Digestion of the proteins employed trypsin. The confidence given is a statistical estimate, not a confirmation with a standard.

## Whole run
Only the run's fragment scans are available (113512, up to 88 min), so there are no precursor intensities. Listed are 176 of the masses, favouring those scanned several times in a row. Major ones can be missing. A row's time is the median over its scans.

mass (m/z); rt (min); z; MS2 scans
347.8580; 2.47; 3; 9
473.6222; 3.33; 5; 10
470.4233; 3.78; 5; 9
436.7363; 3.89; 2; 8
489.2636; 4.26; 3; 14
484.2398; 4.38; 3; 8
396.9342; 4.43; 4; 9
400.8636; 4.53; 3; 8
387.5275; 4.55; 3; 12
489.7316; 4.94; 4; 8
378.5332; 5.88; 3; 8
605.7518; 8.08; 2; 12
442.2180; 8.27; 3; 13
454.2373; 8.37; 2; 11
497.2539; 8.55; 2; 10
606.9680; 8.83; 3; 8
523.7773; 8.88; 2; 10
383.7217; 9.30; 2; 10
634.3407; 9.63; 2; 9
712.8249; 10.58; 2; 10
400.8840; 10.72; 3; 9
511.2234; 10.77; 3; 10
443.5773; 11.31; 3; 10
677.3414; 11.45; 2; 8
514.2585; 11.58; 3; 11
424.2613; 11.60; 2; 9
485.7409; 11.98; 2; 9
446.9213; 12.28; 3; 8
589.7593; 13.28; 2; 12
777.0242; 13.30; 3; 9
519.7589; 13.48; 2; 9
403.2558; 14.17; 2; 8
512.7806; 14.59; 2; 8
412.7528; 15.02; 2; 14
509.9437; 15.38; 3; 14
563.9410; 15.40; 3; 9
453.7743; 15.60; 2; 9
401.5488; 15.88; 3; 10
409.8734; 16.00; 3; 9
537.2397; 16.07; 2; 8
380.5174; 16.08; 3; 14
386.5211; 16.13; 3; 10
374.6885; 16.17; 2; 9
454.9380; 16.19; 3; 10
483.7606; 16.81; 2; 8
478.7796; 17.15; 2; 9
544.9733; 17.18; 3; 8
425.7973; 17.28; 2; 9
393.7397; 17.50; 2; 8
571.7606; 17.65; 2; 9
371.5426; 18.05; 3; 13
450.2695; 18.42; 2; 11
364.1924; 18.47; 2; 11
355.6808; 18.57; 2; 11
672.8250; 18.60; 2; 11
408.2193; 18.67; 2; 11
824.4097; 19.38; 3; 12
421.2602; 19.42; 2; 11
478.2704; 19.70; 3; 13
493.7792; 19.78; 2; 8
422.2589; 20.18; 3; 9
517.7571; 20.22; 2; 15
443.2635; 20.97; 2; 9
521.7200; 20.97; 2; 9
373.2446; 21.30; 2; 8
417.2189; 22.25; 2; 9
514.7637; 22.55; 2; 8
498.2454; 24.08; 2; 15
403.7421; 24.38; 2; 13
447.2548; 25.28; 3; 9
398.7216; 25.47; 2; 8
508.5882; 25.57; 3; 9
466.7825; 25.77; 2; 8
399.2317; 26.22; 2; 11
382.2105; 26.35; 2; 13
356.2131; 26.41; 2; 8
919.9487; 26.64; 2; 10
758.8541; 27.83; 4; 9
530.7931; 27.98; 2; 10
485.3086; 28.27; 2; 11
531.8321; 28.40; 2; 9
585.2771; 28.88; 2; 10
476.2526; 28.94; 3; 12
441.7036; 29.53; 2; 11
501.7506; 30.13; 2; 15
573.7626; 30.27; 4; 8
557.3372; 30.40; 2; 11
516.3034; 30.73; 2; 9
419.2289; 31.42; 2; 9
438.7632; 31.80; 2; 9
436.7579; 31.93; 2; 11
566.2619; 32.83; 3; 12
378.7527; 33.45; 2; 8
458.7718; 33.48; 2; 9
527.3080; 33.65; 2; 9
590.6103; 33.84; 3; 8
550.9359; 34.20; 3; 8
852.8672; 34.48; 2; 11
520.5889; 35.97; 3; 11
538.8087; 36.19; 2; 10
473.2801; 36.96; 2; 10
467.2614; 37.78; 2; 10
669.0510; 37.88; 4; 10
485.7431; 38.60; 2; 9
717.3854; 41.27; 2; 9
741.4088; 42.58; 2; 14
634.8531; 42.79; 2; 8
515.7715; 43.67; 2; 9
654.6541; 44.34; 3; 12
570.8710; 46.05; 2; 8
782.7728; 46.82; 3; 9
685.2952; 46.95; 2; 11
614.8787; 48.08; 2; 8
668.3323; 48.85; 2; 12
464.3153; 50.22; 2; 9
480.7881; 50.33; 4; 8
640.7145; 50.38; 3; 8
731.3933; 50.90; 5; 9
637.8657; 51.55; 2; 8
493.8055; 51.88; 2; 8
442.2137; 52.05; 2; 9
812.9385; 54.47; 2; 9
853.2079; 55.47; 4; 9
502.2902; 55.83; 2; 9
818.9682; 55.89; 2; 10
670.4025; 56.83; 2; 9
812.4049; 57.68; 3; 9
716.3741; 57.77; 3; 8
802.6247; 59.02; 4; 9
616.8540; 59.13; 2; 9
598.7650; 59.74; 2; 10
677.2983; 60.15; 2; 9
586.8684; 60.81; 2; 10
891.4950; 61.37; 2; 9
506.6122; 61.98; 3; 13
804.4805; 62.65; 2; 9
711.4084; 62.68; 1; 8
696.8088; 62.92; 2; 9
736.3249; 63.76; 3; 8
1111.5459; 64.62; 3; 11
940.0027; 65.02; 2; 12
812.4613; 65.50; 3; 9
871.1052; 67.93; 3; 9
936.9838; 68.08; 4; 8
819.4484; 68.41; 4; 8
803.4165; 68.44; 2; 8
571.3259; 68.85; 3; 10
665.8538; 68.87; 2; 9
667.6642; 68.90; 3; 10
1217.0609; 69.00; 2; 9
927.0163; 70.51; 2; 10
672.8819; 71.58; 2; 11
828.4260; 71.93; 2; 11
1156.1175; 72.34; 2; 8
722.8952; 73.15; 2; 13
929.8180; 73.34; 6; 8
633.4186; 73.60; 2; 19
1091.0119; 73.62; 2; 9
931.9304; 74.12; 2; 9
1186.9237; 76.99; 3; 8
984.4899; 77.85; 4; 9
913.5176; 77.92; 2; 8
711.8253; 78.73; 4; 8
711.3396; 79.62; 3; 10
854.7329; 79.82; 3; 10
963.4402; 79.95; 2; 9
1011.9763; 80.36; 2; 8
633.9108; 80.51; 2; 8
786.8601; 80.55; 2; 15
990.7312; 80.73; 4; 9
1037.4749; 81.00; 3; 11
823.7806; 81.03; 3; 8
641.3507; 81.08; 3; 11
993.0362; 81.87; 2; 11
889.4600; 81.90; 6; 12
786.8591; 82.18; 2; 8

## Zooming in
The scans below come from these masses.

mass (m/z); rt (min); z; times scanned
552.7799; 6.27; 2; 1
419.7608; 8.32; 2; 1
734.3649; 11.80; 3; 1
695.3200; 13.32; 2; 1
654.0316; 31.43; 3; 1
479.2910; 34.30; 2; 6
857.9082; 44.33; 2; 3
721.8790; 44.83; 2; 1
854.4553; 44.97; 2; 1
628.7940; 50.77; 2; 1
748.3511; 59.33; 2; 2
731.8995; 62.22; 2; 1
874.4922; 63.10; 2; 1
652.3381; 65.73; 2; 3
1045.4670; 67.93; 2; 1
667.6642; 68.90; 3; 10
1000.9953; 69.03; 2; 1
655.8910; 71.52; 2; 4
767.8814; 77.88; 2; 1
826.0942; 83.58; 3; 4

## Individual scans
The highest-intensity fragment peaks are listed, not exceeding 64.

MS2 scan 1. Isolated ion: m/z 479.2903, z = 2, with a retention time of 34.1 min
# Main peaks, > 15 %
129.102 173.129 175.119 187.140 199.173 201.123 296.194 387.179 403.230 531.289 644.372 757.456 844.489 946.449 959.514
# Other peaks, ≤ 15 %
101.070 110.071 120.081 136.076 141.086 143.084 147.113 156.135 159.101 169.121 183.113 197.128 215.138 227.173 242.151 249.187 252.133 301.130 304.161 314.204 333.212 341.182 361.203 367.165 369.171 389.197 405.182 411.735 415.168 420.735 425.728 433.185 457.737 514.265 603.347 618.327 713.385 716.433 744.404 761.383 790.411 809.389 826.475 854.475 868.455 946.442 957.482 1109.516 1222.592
Fragment matches: 175.119 -> y1 +R; 304.161 -> y2 +E; 403.230 -> y3 +V; 531.289 -> y4 +Q; 644.372 -> y5 +L; 757.456 -> y6 +L; 844.489 -> y7 +S; 201.123 -> b2 +LS; 314.204 -> b3 +L; 514.265 -> y4-NH3; 826.475 -> y7-H2O; 183.113 -> b2-H2O; 296.194 -> b3-H2O; 173.129 -> a2; 242.151 -> int LQ; 101.070 -> imm. Q
ID: LSLLQVER
How sure: 98%
Not ruled out: none in contention

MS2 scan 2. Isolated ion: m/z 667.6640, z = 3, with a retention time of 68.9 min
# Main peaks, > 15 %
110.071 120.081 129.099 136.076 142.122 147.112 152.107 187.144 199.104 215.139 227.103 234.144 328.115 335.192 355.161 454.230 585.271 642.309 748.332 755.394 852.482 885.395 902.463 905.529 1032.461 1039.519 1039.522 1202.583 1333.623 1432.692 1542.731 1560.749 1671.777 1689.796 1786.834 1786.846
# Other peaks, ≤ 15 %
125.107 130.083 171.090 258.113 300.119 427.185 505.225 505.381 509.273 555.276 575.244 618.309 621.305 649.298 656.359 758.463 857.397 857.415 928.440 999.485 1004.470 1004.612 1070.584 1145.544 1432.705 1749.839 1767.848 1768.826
Fragment matches: 147.112 -> y1 +K; 234.144 -> y2 +S; 335.192 -> y3 +T; 555.276 -> y5 +GY; 642.309 -> y6 +S; 755.394 -> y7 +I; 902.463 -> y8 +F; 1039.522 -> y9 +H; 1202.583 -> y10 +Y; 1333.623 -> y11 +M; 1432.692 -> y12 +V; 1560.749 -> y13 +Q; 1689.796 -> y14 +E; 1786.846 -> y15 +P; 215.139 -> b2 +LT; 1767.848 -> b15; 1542.731 -> y13-H2O; 1671.777 -> y14-H2O; 1768.826 -> y15-H2O; 1749.839 -> b15-H2O; 187.144 -> a2; 227.103 -> int PE; 355.161 -> int PEQ; 454.230 -> int PEQV; 585.271 -> int PEQVM; 748.332 -> int PEQVMY; 110.071 -> imm. H; 120.081 -> imm. F; 136.076 -> imm. Y
ID: LTPEQVMYHFISGYTSK
How sure: 99%
Not ruled out: none in contention

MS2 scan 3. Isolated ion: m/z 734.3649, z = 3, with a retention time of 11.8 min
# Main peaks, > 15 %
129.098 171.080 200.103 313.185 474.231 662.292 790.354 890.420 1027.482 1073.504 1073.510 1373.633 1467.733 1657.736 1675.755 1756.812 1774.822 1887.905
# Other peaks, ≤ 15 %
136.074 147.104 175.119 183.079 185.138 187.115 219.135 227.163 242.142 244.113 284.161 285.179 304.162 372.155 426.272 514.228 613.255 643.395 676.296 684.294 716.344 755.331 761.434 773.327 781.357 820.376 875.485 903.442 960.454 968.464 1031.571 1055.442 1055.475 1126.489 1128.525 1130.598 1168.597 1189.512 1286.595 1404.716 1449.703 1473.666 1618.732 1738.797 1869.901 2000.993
Fragment matches: 175.119 -> y1 +R; 304.162 -> y2 +E; 676.296 -> y5 +NEE; 890.420 -> y7 +TI; 1027.482 -> y8 +H; 1128.525 -> y9 +T; 1286.595 -> y11 +GT; 1373.633 -> y12 +S; 781.357 -> y14 2+ +ST; 1618.732 -> y15 +G; 1675.755 -> y16 +G; 1774.822 -> y17 +V; 1887.905 -> y18 +I; 2000.993 -> y19 +I; 200.103 -> b2 +AQ; 313.185 -> b3 +I; 426.272 -> b4 +I; 1657.736 -> y16-H2O; 1756.812 -> y17-H2O; 1869.901 -> y18-H2O; 183.079 -> b2-NH3
ID: AQIIVGGSTSGTTHTINEEER at M+1
How sure: 99%
Not ruled out: none in contention

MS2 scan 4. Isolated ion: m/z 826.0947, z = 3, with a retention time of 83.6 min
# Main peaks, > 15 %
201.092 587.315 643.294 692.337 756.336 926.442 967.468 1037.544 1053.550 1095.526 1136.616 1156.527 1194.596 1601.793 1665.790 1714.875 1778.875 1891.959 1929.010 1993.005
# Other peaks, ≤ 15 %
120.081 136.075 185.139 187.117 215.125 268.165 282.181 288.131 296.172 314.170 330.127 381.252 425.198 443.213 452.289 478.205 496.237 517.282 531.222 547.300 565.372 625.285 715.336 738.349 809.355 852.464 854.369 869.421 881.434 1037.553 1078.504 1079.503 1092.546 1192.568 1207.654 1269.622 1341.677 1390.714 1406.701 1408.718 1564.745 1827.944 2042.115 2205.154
Fragment matches: 531.222 -> y4; 756.336 -> y6 +PQ; 869.421 -> y7 +I; 926.442 -> y8 +G; 1156.527 -> y10 +TE; 1269.622 -> y11 +I; 314.170 -> b3 +EAI; 443.213 -> b4 +E; 643.294 -> b6 +AE; 1037.553 -> b10; 1136.616 -> b11 +V; 1207.654 -> b12 +A; 692.337 -> y6-CH4SO; 425.198 -> b4-H2O; 496.237 -> b5-H2O; 625.285 -> b6-H2O; 1929.010 -> b19-NH3; 268.165 -> int GIP; 282.181 -> int PLA; 330.127 -> int EAE; 381.252 -> int PLAV; 452.289 -> int PLAVA; 478.205 -> int PQHD; 565.372 -> int PLAVAI
ID: EAIEAEIPLAVAITEGIPQHDM(+15.99)L
How sure: 98%
Not ruled out: none in contention

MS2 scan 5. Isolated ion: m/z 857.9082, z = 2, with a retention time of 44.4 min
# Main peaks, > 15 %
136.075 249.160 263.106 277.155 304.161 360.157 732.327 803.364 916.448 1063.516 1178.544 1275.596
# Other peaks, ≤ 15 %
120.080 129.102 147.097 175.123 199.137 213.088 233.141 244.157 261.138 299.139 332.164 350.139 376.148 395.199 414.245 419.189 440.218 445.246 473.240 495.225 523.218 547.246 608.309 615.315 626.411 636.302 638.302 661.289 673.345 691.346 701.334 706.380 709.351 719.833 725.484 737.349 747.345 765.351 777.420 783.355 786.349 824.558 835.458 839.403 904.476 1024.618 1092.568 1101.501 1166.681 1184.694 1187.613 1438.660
Fragment matches: 304.161 -> y2 +ER; 419.189 -> y3 +D; 547.246 -> y4 +Q; 661.289 -> y5 +N; 732.327 -> y6 +A; 803.364 -> y7 +A; 916.448 -> y8 +I; 1063.516 -> y9 +F; 1178.544 -> y10 +D; 1275.596 -> y11 +P; 638.302 -> y11 2+; 1438.660 -> y12 +Y; 719.833 -> y12 2+; 277.155 -> b2 +IY; 440.218 -> b3 +Y; 249.160 -> a2; 213.088 -> int PD; 360.157 -> int PDF; 376.148 -> int YPD; 473.240 -> int PDFI; 523.218 -> int YPDF; 615.315 -> int PDFIAA; 120.080 -> imm. F; 136.075 -> imm. Y
ID: IYYPDFIAANQDER
How sure: 99%
Not ruled out: none in contention

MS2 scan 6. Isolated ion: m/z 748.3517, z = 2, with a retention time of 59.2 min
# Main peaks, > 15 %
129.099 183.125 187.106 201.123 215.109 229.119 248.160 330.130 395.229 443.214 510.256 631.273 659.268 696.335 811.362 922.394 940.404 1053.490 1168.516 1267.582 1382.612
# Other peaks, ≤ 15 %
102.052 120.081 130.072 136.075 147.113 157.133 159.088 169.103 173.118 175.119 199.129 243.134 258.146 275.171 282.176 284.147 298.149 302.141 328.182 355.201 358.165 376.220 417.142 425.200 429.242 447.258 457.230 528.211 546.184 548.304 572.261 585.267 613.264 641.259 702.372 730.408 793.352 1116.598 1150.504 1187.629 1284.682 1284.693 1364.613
Fragment matches: 147.113 -> y1 +K; 248.160 -> y2 +T; 395.229 -> y3 +F; 510.256 -> y4 +D; 696.335 -> y5 +W; 811.362 -> y6 +D; 940.404 -> y7 +E; 1053.490 -> y8 +I; 1168.516 -> y9 +D; 1267.582 -> y10 +V; 1382.612 -> y11 +D; 229.119 -> b2 +ID; 443.214 -> b4 +VD; 793.352 -> y6-H2O; 922.394 -> y7-H2O; 1150.504 -> y9-H2O; 1364.613 -> y11-H2O; 425.200 -> b4-H2O; 201.123 -> a2; 243.134 -> int IE; 330.130 -> int DVD; 417.142 -> int DWD; 457.230 -> int VDIE; 546.184 -> int EDWD; 120.081 -> imm. F
ID: IDVDIEDWDFTK
How sure: 99%
Not ruled out: none in contention

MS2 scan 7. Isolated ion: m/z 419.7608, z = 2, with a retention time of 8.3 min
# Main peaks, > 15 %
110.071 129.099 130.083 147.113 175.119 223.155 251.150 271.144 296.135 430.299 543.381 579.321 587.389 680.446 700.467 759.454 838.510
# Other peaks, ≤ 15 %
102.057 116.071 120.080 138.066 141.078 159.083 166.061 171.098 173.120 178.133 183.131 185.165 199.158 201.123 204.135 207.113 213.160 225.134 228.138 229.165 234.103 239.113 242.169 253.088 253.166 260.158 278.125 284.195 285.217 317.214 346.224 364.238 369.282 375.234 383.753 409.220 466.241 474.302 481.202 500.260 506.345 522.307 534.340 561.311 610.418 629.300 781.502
Fragment matches: 147.113 -> y1 +K; 317.214 -> y3 +GI; 430.299 -> y4 +L; 543.381 -> y5 +I; 680.446 -> y6 +H; 781.502 -> y7 +T; 296.135 -> b3 +GTH; 409.220 -> b4 +I; 522.307 -> b5 +L; 579.321 -> b6 +G; 278.125 -> b3-H2O; 561.311 -> b6-H2O; 838.510 -> precursor; 284.195 -> int ILG; 110.071 -> imm. H
ID: GTHILGIK
How sure: 99%
Not ruled out: none in contention

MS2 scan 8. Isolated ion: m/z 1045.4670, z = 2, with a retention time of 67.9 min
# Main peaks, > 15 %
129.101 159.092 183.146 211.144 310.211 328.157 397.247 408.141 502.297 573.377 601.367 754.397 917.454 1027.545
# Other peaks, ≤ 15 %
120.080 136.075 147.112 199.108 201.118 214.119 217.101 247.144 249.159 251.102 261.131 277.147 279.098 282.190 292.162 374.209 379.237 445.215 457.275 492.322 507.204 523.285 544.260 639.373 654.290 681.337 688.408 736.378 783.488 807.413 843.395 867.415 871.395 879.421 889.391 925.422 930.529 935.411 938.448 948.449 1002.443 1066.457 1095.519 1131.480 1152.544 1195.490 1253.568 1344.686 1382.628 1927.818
Fragment matches: 147.112 -> y1 +K; 523.285 -> y4 +YNV; 948.449 -> y7 +FYD; 1095.519 -> y8 +F; 1152.544 -> y9 +G; 1253.568 -> y10 +T; 1382.628 -> y11 +E; 129.101 -> y1-H2O; 445.215 -> b3-H2O; 249.159 -> a2; 120.080 -> imm. F; 136.075 -> imm. Y; 159.092 -> imm. W
ID: YLWDEETGFFYDYNVK at M+1
How sure: 90%
Not ruled out: none in contention

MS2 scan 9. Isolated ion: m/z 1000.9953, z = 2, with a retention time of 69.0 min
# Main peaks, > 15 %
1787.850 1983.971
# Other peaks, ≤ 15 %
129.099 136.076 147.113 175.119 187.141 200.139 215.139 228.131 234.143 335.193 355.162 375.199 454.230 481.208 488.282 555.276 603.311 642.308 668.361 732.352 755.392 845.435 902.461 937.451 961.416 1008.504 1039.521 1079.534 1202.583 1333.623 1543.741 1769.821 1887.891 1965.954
The same neutral mass as scan 2, at another charge and at about the same time. Shared peaks include that scan's y3, y5, y6, y7, y8, y9, y10 and y11.
Fragment matches: 147.113 -> y1 +K; 234.143 -> y2 +S; 335.193 -> y3 +T; 555.276 -> y5 +GY; 642.308 -> y6 +S; 755.392 -> y7 +I; 902.461 -> y8 +F; 1039.521 -> y9 +H; 1202.583 -> y10 +Y; 1333.623 -> y11 +M; 1887.891 -> y16; 215.139 -> b2 +LT; 668.361 -> b6; 1769.821 -> y15-NH3; 187.141 -> a2; 355.162 -> int PEQ; 454.230 -> int PEQV; 136.076 -> imm. Y
ID: LTPEQVMYHFISGYTSK
How sure: 99%
Not ruled out: none in contention

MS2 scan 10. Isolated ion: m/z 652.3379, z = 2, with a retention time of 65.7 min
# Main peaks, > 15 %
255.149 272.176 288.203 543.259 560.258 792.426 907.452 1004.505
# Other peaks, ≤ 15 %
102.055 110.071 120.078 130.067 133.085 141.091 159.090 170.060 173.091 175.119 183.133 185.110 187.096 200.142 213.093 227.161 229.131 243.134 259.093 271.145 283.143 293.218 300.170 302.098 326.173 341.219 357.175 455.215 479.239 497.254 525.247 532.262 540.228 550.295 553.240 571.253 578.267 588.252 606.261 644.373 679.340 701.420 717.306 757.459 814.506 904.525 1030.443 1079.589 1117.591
Fragment matches: 175.119 -> y1 +R; 288.203 -> y2 +I; 550.295 -> y4 +FD; 679.340 -> y5 +E; 792.426 -> y6 +L; 907.452 -> y7 +D; 1004.505 -> y8 +P; 1117.591 -> y9 +L; 300.170 -> b2 +WL; 272.176 -> a2; 243.134 -> int LE; 326.173 -> int LPD; 455.215 -> int PDLE; 717.306 -> int PDLEFD; 102.055 -> imm. E; 159.090 -> imm. W
ID: WLPDLEFDIR
How sure: 99%
Not ruled out: none in contention

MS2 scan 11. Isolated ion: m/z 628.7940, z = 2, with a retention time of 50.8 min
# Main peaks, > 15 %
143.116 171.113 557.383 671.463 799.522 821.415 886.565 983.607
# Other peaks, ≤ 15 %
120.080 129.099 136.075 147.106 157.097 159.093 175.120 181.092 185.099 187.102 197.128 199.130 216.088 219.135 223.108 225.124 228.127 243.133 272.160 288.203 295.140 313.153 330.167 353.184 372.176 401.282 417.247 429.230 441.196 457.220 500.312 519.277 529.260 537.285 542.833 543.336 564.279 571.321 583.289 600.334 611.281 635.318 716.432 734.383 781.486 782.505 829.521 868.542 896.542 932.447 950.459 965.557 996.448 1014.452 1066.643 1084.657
Fragment matches: 175.120 -> y1 +R; 288.203 -> y2 +L; 417.247 -> y3 +E; 564.279 -> y4 +M(+15.99); 635.318 -> y5 +A; 1014.452 -> y8 +ESY; 243.133 -> b2 +(+42.01)-SI; 372.176 -> b3 +E; 571.321 -> y5-CH4SO; 734.383 -> y6-CH4SO; 821.415 -> y7-CH4SO; 950.459 -> y8-CH4SO; 996.448 -> y8-H2O; 225.124 -> b2-H2O; 441.196 -> b4-H2O; 136.075 -> imm. Y
ID: (+42.01)-SIESYAM(+15.99)ELR
How sure: 99%
Not ruled out: none in contention

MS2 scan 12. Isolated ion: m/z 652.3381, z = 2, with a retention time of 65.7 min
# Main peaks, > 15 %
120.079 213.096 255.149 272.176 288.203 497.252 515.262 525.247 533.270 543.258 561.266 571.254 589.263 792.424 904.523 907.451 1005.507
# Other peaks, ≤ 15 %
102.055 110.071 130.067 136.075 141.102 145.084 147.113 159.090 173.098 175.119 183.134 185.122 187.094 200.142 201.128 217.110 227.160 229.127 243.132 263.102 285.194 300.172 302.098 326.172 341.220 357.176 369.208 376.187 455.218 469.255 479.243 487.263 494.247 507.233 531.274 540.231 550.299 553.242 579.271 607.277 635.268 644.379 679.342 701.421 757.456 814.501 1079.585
Same precursor as scan 10 and at about the same time. Recurring here: scan 10's b2, y1, y2, y4, y5, y6 and y7.
Fragment matches: 175.119 -> y1 +R; 288.203 -> y2 +I; 550.299 -> y4 +FD; 679.342 -> y5 +E; 792.424 -> y6 +L; 907.451 -> y7 +D; 300.172 -> b2 +WL; 533.270 -> y4-NH3; 272.176 -> a2; 326.172 -> int LPD; 376.187 -> int FDI; 102.055 -> imm. E; 120.079 -> imm. F; 159.090 -> imm. W
ID: WLPDLEFDIR
How sure: 99%
Not ruled out: none in contention

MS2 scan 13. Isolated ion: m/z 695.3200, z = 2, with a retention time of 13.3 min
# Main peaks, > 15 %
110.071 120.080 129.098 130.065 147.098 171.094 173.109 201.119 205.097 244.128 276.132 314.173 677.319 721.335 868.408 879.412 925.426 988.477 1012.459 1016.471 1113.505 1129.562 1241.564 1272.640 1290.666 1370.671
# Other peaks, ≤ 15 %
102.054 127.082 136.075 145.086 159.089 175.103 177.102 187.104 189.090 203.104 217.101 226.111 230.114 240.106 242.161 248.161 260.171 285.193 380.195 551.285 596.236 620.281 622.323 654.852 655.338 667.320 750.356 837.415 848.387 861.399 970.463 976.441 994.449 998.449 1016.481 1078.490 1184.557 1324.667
Fragment matches: 248.161 -> y2 +TK; 721.335 -> y6; 868.408 -> y7 +F; 925.426 -> y8 +G; 1012.459 -> y9 +S; 1113.505 -> y10 +T; 1241.564 -> y12 +GA; 205.097 -> b2 +FG; 276.132 -> b3 +A; 994.449 -> y9-H2O; 177.102 -> a2; 230.114 -> int GAT; 102.054 -> imm. E; 120.080 -> imm. F
ID: FGATSGFTNEETK at M+1
How sure: 99%
Not ruled out: none in contention

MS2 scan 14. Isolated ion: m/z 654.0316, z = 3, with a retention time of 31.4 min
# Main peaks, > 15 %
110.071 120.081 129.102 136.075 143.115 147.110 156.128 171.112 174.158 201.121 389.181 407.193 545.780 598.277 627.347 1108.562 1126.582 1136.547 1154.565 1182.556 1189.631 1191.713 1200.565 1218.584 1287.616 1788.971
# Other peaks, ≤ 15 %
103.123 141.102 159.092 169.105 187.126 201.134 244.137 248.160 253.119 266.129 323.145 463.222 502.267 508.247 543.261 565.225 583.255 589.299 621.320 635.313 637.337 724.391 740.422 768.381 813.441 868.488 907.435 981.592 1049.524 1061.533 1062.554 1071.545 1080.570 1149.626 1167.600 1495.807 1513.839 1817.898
Fragment matches: 147.110 -> y1 +K; 248.160 -> y2 +T; 627.347 -> y5 +HEI; 740.422 -> y6 +L; 868.488 -> y7 +Q; 981.592 -> y8 +L; 1191.713 -> y10 +PL; 1513.839 -> y13 +GHQ; 1788.971 -> y15 +FQ; 171.112 -> b2 +AV; 768.381 -> b7; 129.102 -> y1-H2O; 323.145 -> int QGH; 508.247 -> int QLHE; 110.071 -> imm. H; 120.081 -> imm. F
ID: AVFQGHQPLLQLHEITK at M+1
How sure: 99%
Not ruled out: none in contention

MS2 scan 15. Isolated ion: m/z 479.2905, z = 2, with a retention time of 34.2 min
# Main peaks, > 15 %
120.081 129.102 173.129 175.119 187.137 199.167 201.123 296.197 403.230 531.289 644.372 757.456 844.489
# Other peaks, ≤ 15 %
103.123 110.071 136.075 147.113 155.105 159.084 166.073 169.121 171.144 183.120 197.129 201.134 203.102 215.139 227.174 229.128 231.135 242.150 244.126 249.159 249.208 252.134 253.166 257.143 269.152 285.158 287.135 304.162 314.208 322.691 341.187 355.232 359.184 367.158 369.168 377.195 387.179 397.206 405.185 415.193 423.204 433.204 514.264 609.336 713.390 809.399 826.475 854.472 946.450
The same precursor as scan 1 and at about the same time. Recurring here: that scan's b3, y1, y2, y3, y4, y5, y6 and y7.
Fragment matches: 175.119 -> y1 +R; 304.162 -> y2 +E; 403.230 -> y3 +V; 531.289 -> y4 +Q; 644.372 -> y5 +L; 322.691 -> y5 2+; 757.456 -> y6 +L; 844.489 -> y7 +S; 201.123 -> b2 +LS; 314.208 -> b3 +L; 287.135 -> y2-NH3; 514.264 -> y4-NH3; 257.143 -> y4-H2O 2+; 826.475 -> y7-H2O; 296.197 -> b3-H2O; 173.129 -> a2; 227.174 -> int LL; 242.150 -> int LQ; 355.232 -> int LLQ
ID: LSLLQVER
How sure: 98%
Not ruled out: none in contention

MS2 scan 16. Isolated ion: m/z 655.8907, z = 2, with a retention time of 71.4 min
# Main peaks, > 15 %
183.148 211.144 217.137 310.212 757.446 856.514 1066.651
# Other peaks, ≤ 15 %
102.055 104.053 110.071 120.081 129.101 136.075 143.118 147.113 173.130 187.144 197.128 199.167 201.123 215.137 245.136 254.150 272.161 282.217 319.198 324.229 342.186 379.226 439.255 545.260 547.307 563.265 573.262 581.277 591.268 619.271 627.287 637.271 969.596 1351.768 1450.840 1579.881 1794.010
Fragment matches: 147.113 -> y1 +K; 319.198 -> y3 +AT; 547.307 -> y5 +LD; 757.446 -> y7 +PL; 379.226 -> y7 2+; 856.514 -> y8 +V; 969.596 -> y9 +L; 1066.651 -> y10 +P; 342.186 -> b3 +MLP; 129.101 -> y1-H2O; 217.137 -> a2; 183.148 -> int LP-CO; 197.128 -> int VP; 211.144 -> int LP; 310.212 -> int PLV; 324.229 -> int LPL; 439.255 -> int PLLD; 104.053 -> imm. M
ID: MLPLVPLLDATK
How sure: 99%
Not ruled out: none in contention

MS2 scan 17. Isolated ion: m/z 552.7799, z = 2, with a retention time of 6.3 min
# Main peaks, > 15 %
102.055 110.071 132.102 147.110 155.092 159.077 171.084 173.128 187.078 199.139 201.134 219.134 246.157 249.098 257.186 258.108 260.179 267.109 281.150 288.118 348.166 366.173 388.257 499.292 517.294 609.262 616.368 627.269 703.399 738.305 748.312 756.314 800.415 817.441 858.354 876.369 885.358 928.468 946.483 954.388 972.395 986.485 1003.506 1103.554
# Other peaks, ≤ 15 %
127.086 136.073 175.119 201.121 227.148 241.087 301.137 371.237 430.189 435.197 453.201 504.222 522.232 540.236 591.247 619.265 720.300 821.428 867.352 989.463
Fragment matches: 147.110 -> y1 +K; 388.257 -> y3 +QI; 517.294 -> y4 +E; 616.368 -> y5 +V; 703.399 -> y6 +S; 817.441 -> y7 +N; 946.483 -> y8 +E; 1003.506 -> y9 +G; 159.077 -> b2 +TG; 288.118 -> b3 +E; 499.292 -> y4-H2O; 800.415 -> y7-NH3; 928.468 -> y8-H2O; 986.485 -> y9-NH3; 102.055 -> imm. E
ID: TGENSVEQIK
How sure: 99%
Not ruled out: none in contention

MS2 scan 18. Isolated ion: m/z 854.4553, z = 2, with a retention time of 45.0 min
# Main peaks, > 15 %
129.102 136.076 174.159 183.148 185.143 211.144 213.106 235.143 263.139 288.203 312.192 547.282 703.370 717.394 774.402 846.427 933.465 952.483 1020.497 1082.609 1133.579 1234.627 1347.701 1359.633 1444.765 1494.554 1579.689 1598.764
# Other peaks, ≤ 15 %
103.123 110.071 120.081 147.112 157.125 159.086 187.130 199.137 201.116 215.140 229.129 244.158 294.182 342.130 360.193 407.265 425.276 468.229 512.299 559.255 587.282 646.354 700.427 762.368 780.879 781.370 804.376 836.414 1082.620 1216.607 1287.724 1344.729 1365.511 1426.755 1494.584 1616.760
Fragment matches: 288.203 -> y2 +LR; 547.282 -> y5 +GSD; 646.354 -> y6 +V; 717.394 -> y7 +A; 846.427 -> y8 +E; 933.465 -> y9 +S; 1020.497 -> y10 +S; 1133.579 -> y11 +L; 1234.627 -> y12 +T; 1347.701 -> y13 +I; 1444.765 -> y14 +P; 263.139 -> b2 +VY; 360.193 -> b3 +P; 1216.607 -> y12-H2O; 1426.755 -> y14-H2O; 235.143 -> a2; 183.148 -> int PI-CO; 211.144 -> int PI; 215.140 -> int IT; 294.182 -> int PIT-H2O; 312.192 -> int PIT; 425.276 -> int PITL; 136.076 -> imm. Y
ID: VYPITLSSEAVGSDLR at M+1
How sure: 99%
Not ruled out: none in contention

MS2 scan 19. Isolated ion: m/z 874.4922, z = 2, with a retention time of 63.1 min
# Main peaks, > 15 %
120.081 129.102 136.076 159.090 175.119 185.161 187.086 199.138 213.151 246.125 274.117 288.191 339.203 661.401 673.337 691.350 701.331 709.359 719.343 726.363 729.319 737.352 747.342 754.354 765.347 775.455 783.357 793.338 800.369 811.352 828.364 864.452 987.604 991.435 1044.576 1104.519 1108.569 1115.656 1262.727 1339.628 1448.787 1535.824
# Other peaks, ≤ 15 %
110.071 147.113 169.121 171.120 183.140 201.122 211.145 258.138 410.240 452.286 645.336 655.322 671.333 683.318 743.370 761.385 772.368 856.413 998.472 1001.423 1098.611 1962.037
Fragment matches: 175.119 -> y1 +R; 661.401 -> y5; 775.455 -> y6 +N; 987.604 -> y8 +IV; 1115.656 -> y9 +Q; 1262.727 -> y10 +F; 1448.787 -> y12 +GE; 1535.824 -> y13 +S; 761.385 -> b7; 339.203 -> b4-H2O; 743.370 -> b7-H2O; 185.161 -> a2; 120.081 -> imm. F; 136.076 -> imm. Y
ID: VLSGEFQIVNPYLLR
How sure: 99%
Not ruled out: none in contention

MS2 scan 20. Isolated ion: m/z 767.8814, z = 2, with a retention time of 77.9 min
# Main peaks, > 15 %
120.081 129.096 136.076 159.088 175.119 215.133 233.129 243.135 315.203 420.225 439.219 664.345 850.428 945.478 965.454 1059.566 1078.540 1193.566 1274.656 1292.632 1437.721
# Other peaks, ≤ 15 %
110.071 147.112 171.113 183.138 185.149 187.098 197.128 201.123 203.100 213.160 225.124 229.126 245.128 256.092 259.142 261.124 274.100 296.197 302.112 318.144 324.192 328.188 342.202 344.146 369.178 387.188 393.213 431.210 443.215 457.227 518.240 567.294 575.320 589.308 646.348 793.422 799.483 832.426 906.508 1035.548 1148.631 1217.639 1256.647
Fragment matches: 147.112 -> y1 +K; 420.225 -> y3 +WS; 567.294 -> y4 +F; 664.345 -> y5 +P; 850.428 -> y6 +W; 965.454 -> y7 +D; 1078.540 -> y8 +I; 1193.566 -> y9 +D; 1292.632 -> y10 +V; 243.135 -> b2 +EL; 342.202 -> b3 +V; 457.227 -> b4 +D; 225.124 -> b2-H2O; 324.192 -> b3-H2O; 439.219 -> b4-H2O; 213.160 -> int LV; 245.128 -> int PF; 302.112 -> int DW; 328.188 -> int LVD; 344.146 -> int DID; 431.210 -> int WPF; 443.215 -> int VDID; 518.240 -> int PFWS; 120.081 -> imm. F
ID: ELVDIDWPFWSK
How sure: 99%
Not ruled out: none in contention

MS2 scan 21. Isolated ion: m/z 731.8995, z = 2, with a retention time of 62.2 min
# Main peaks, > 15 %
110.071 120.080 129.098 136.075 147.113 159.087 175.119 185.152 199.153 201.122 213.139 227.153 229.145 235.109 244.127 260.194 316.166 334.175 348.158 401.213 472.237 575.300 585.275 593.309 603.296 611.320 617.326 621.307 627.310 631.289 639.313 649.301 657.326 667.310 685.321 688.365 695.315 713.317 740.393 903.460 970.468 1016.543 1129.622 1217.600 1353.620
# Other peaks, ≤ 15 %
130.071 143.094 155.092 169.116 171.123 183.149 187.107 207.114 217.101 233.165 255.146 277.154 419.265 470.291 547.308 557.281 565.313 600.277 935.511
Fragment matches: 175.119 -> y1 +R; 401.213 -> y3 +PE; 627.310 -> y5 +PE; 740.393 -> y6 +L; 903.460 -> y7 +Y; 1016.543 -> y8 +L; 1129.622 -> y9 +I; 565.313 -> y9 2+; 187.107 -> b2 +VS; 334.175 -> b3 +F; 316.166 -> b3-H2O; 120.080 -> imm. F; 136.075 -> imm. Y
ID: VSFILYLPEPER
How sure: 99%
Not ruled out: none in contention

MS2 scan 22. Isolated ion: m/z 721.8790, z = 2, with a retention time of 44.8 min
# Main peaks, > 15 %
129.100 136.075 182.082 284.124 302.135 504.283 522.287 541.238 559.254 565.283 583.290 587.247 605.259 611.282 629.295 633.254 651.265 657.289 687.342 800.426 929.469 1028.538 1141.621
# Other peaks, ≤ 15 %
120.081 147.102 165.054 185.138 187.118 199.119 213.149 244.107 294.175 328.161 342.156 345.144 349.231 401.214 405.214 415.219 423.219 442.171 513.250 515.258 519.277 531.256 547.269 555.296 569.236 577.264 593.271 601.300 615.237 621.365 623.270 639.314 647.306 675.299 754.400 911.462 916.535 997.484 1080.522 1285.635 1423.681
Fragment matches: 401.214 -> y3 +PER; 515.258 -> y4 +N; 687.342 -> y6 +TA; 800.426 -> y7 +L; 929.469 -> y8 +E; 1028.538 -> y9 +V; 1141.621 -> y10 +L; 302.135 -> b3 +DSV; 415.219 -> b4 +L; 911.462 -> y8-H2O; 284.124 -> b3-H2O
ID: DSVLVELTANPER
How sure: 99%
Not ruled out: none in contention

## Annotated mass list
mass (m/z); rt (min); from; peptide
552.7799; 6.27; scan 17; TGENSVEQIK
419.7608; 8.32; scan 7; GTHILGIK
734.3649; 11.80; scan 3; AQIIVGGSTSGTTHTINEEER at M+1
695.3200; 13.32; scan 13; FGATSGFTNEETK at M+1
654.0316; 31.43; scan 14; AVFQGHQPLLQLHEITK at M+1
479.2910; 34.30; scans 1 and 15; LSLLQVER
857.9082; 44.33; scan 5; IYYPDFIAANQDER
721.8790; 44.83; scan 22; DSVLVELTANPER
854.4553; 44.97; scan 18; VYPITLSSEAVGSDLR at M+1
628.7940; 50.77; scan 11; (+42.01)-SIESYAM(+15.99)ELR
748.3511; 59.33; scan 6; IDVDIEDWDFTK
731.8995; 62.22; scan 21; VSFILYLPEPER
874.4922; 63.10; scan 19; VLSGEFQIVNPYLLR
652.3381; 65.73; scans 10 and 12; WLPDLEFDIR
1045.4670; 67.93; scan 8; YLWDEETGFFYDYNVK at M+1
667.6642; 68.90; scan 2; LTPEQVMYHFISGYTSK
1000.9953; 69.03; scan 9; LTPEQVMYHFISGYTSK
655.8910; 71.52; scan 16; MLPLVPLLDATK
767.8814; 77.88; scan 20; ELVDIDWPFWSK
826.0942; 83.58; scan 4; EAIEAEIPLAVAITEGIPQHDM(+15.99)L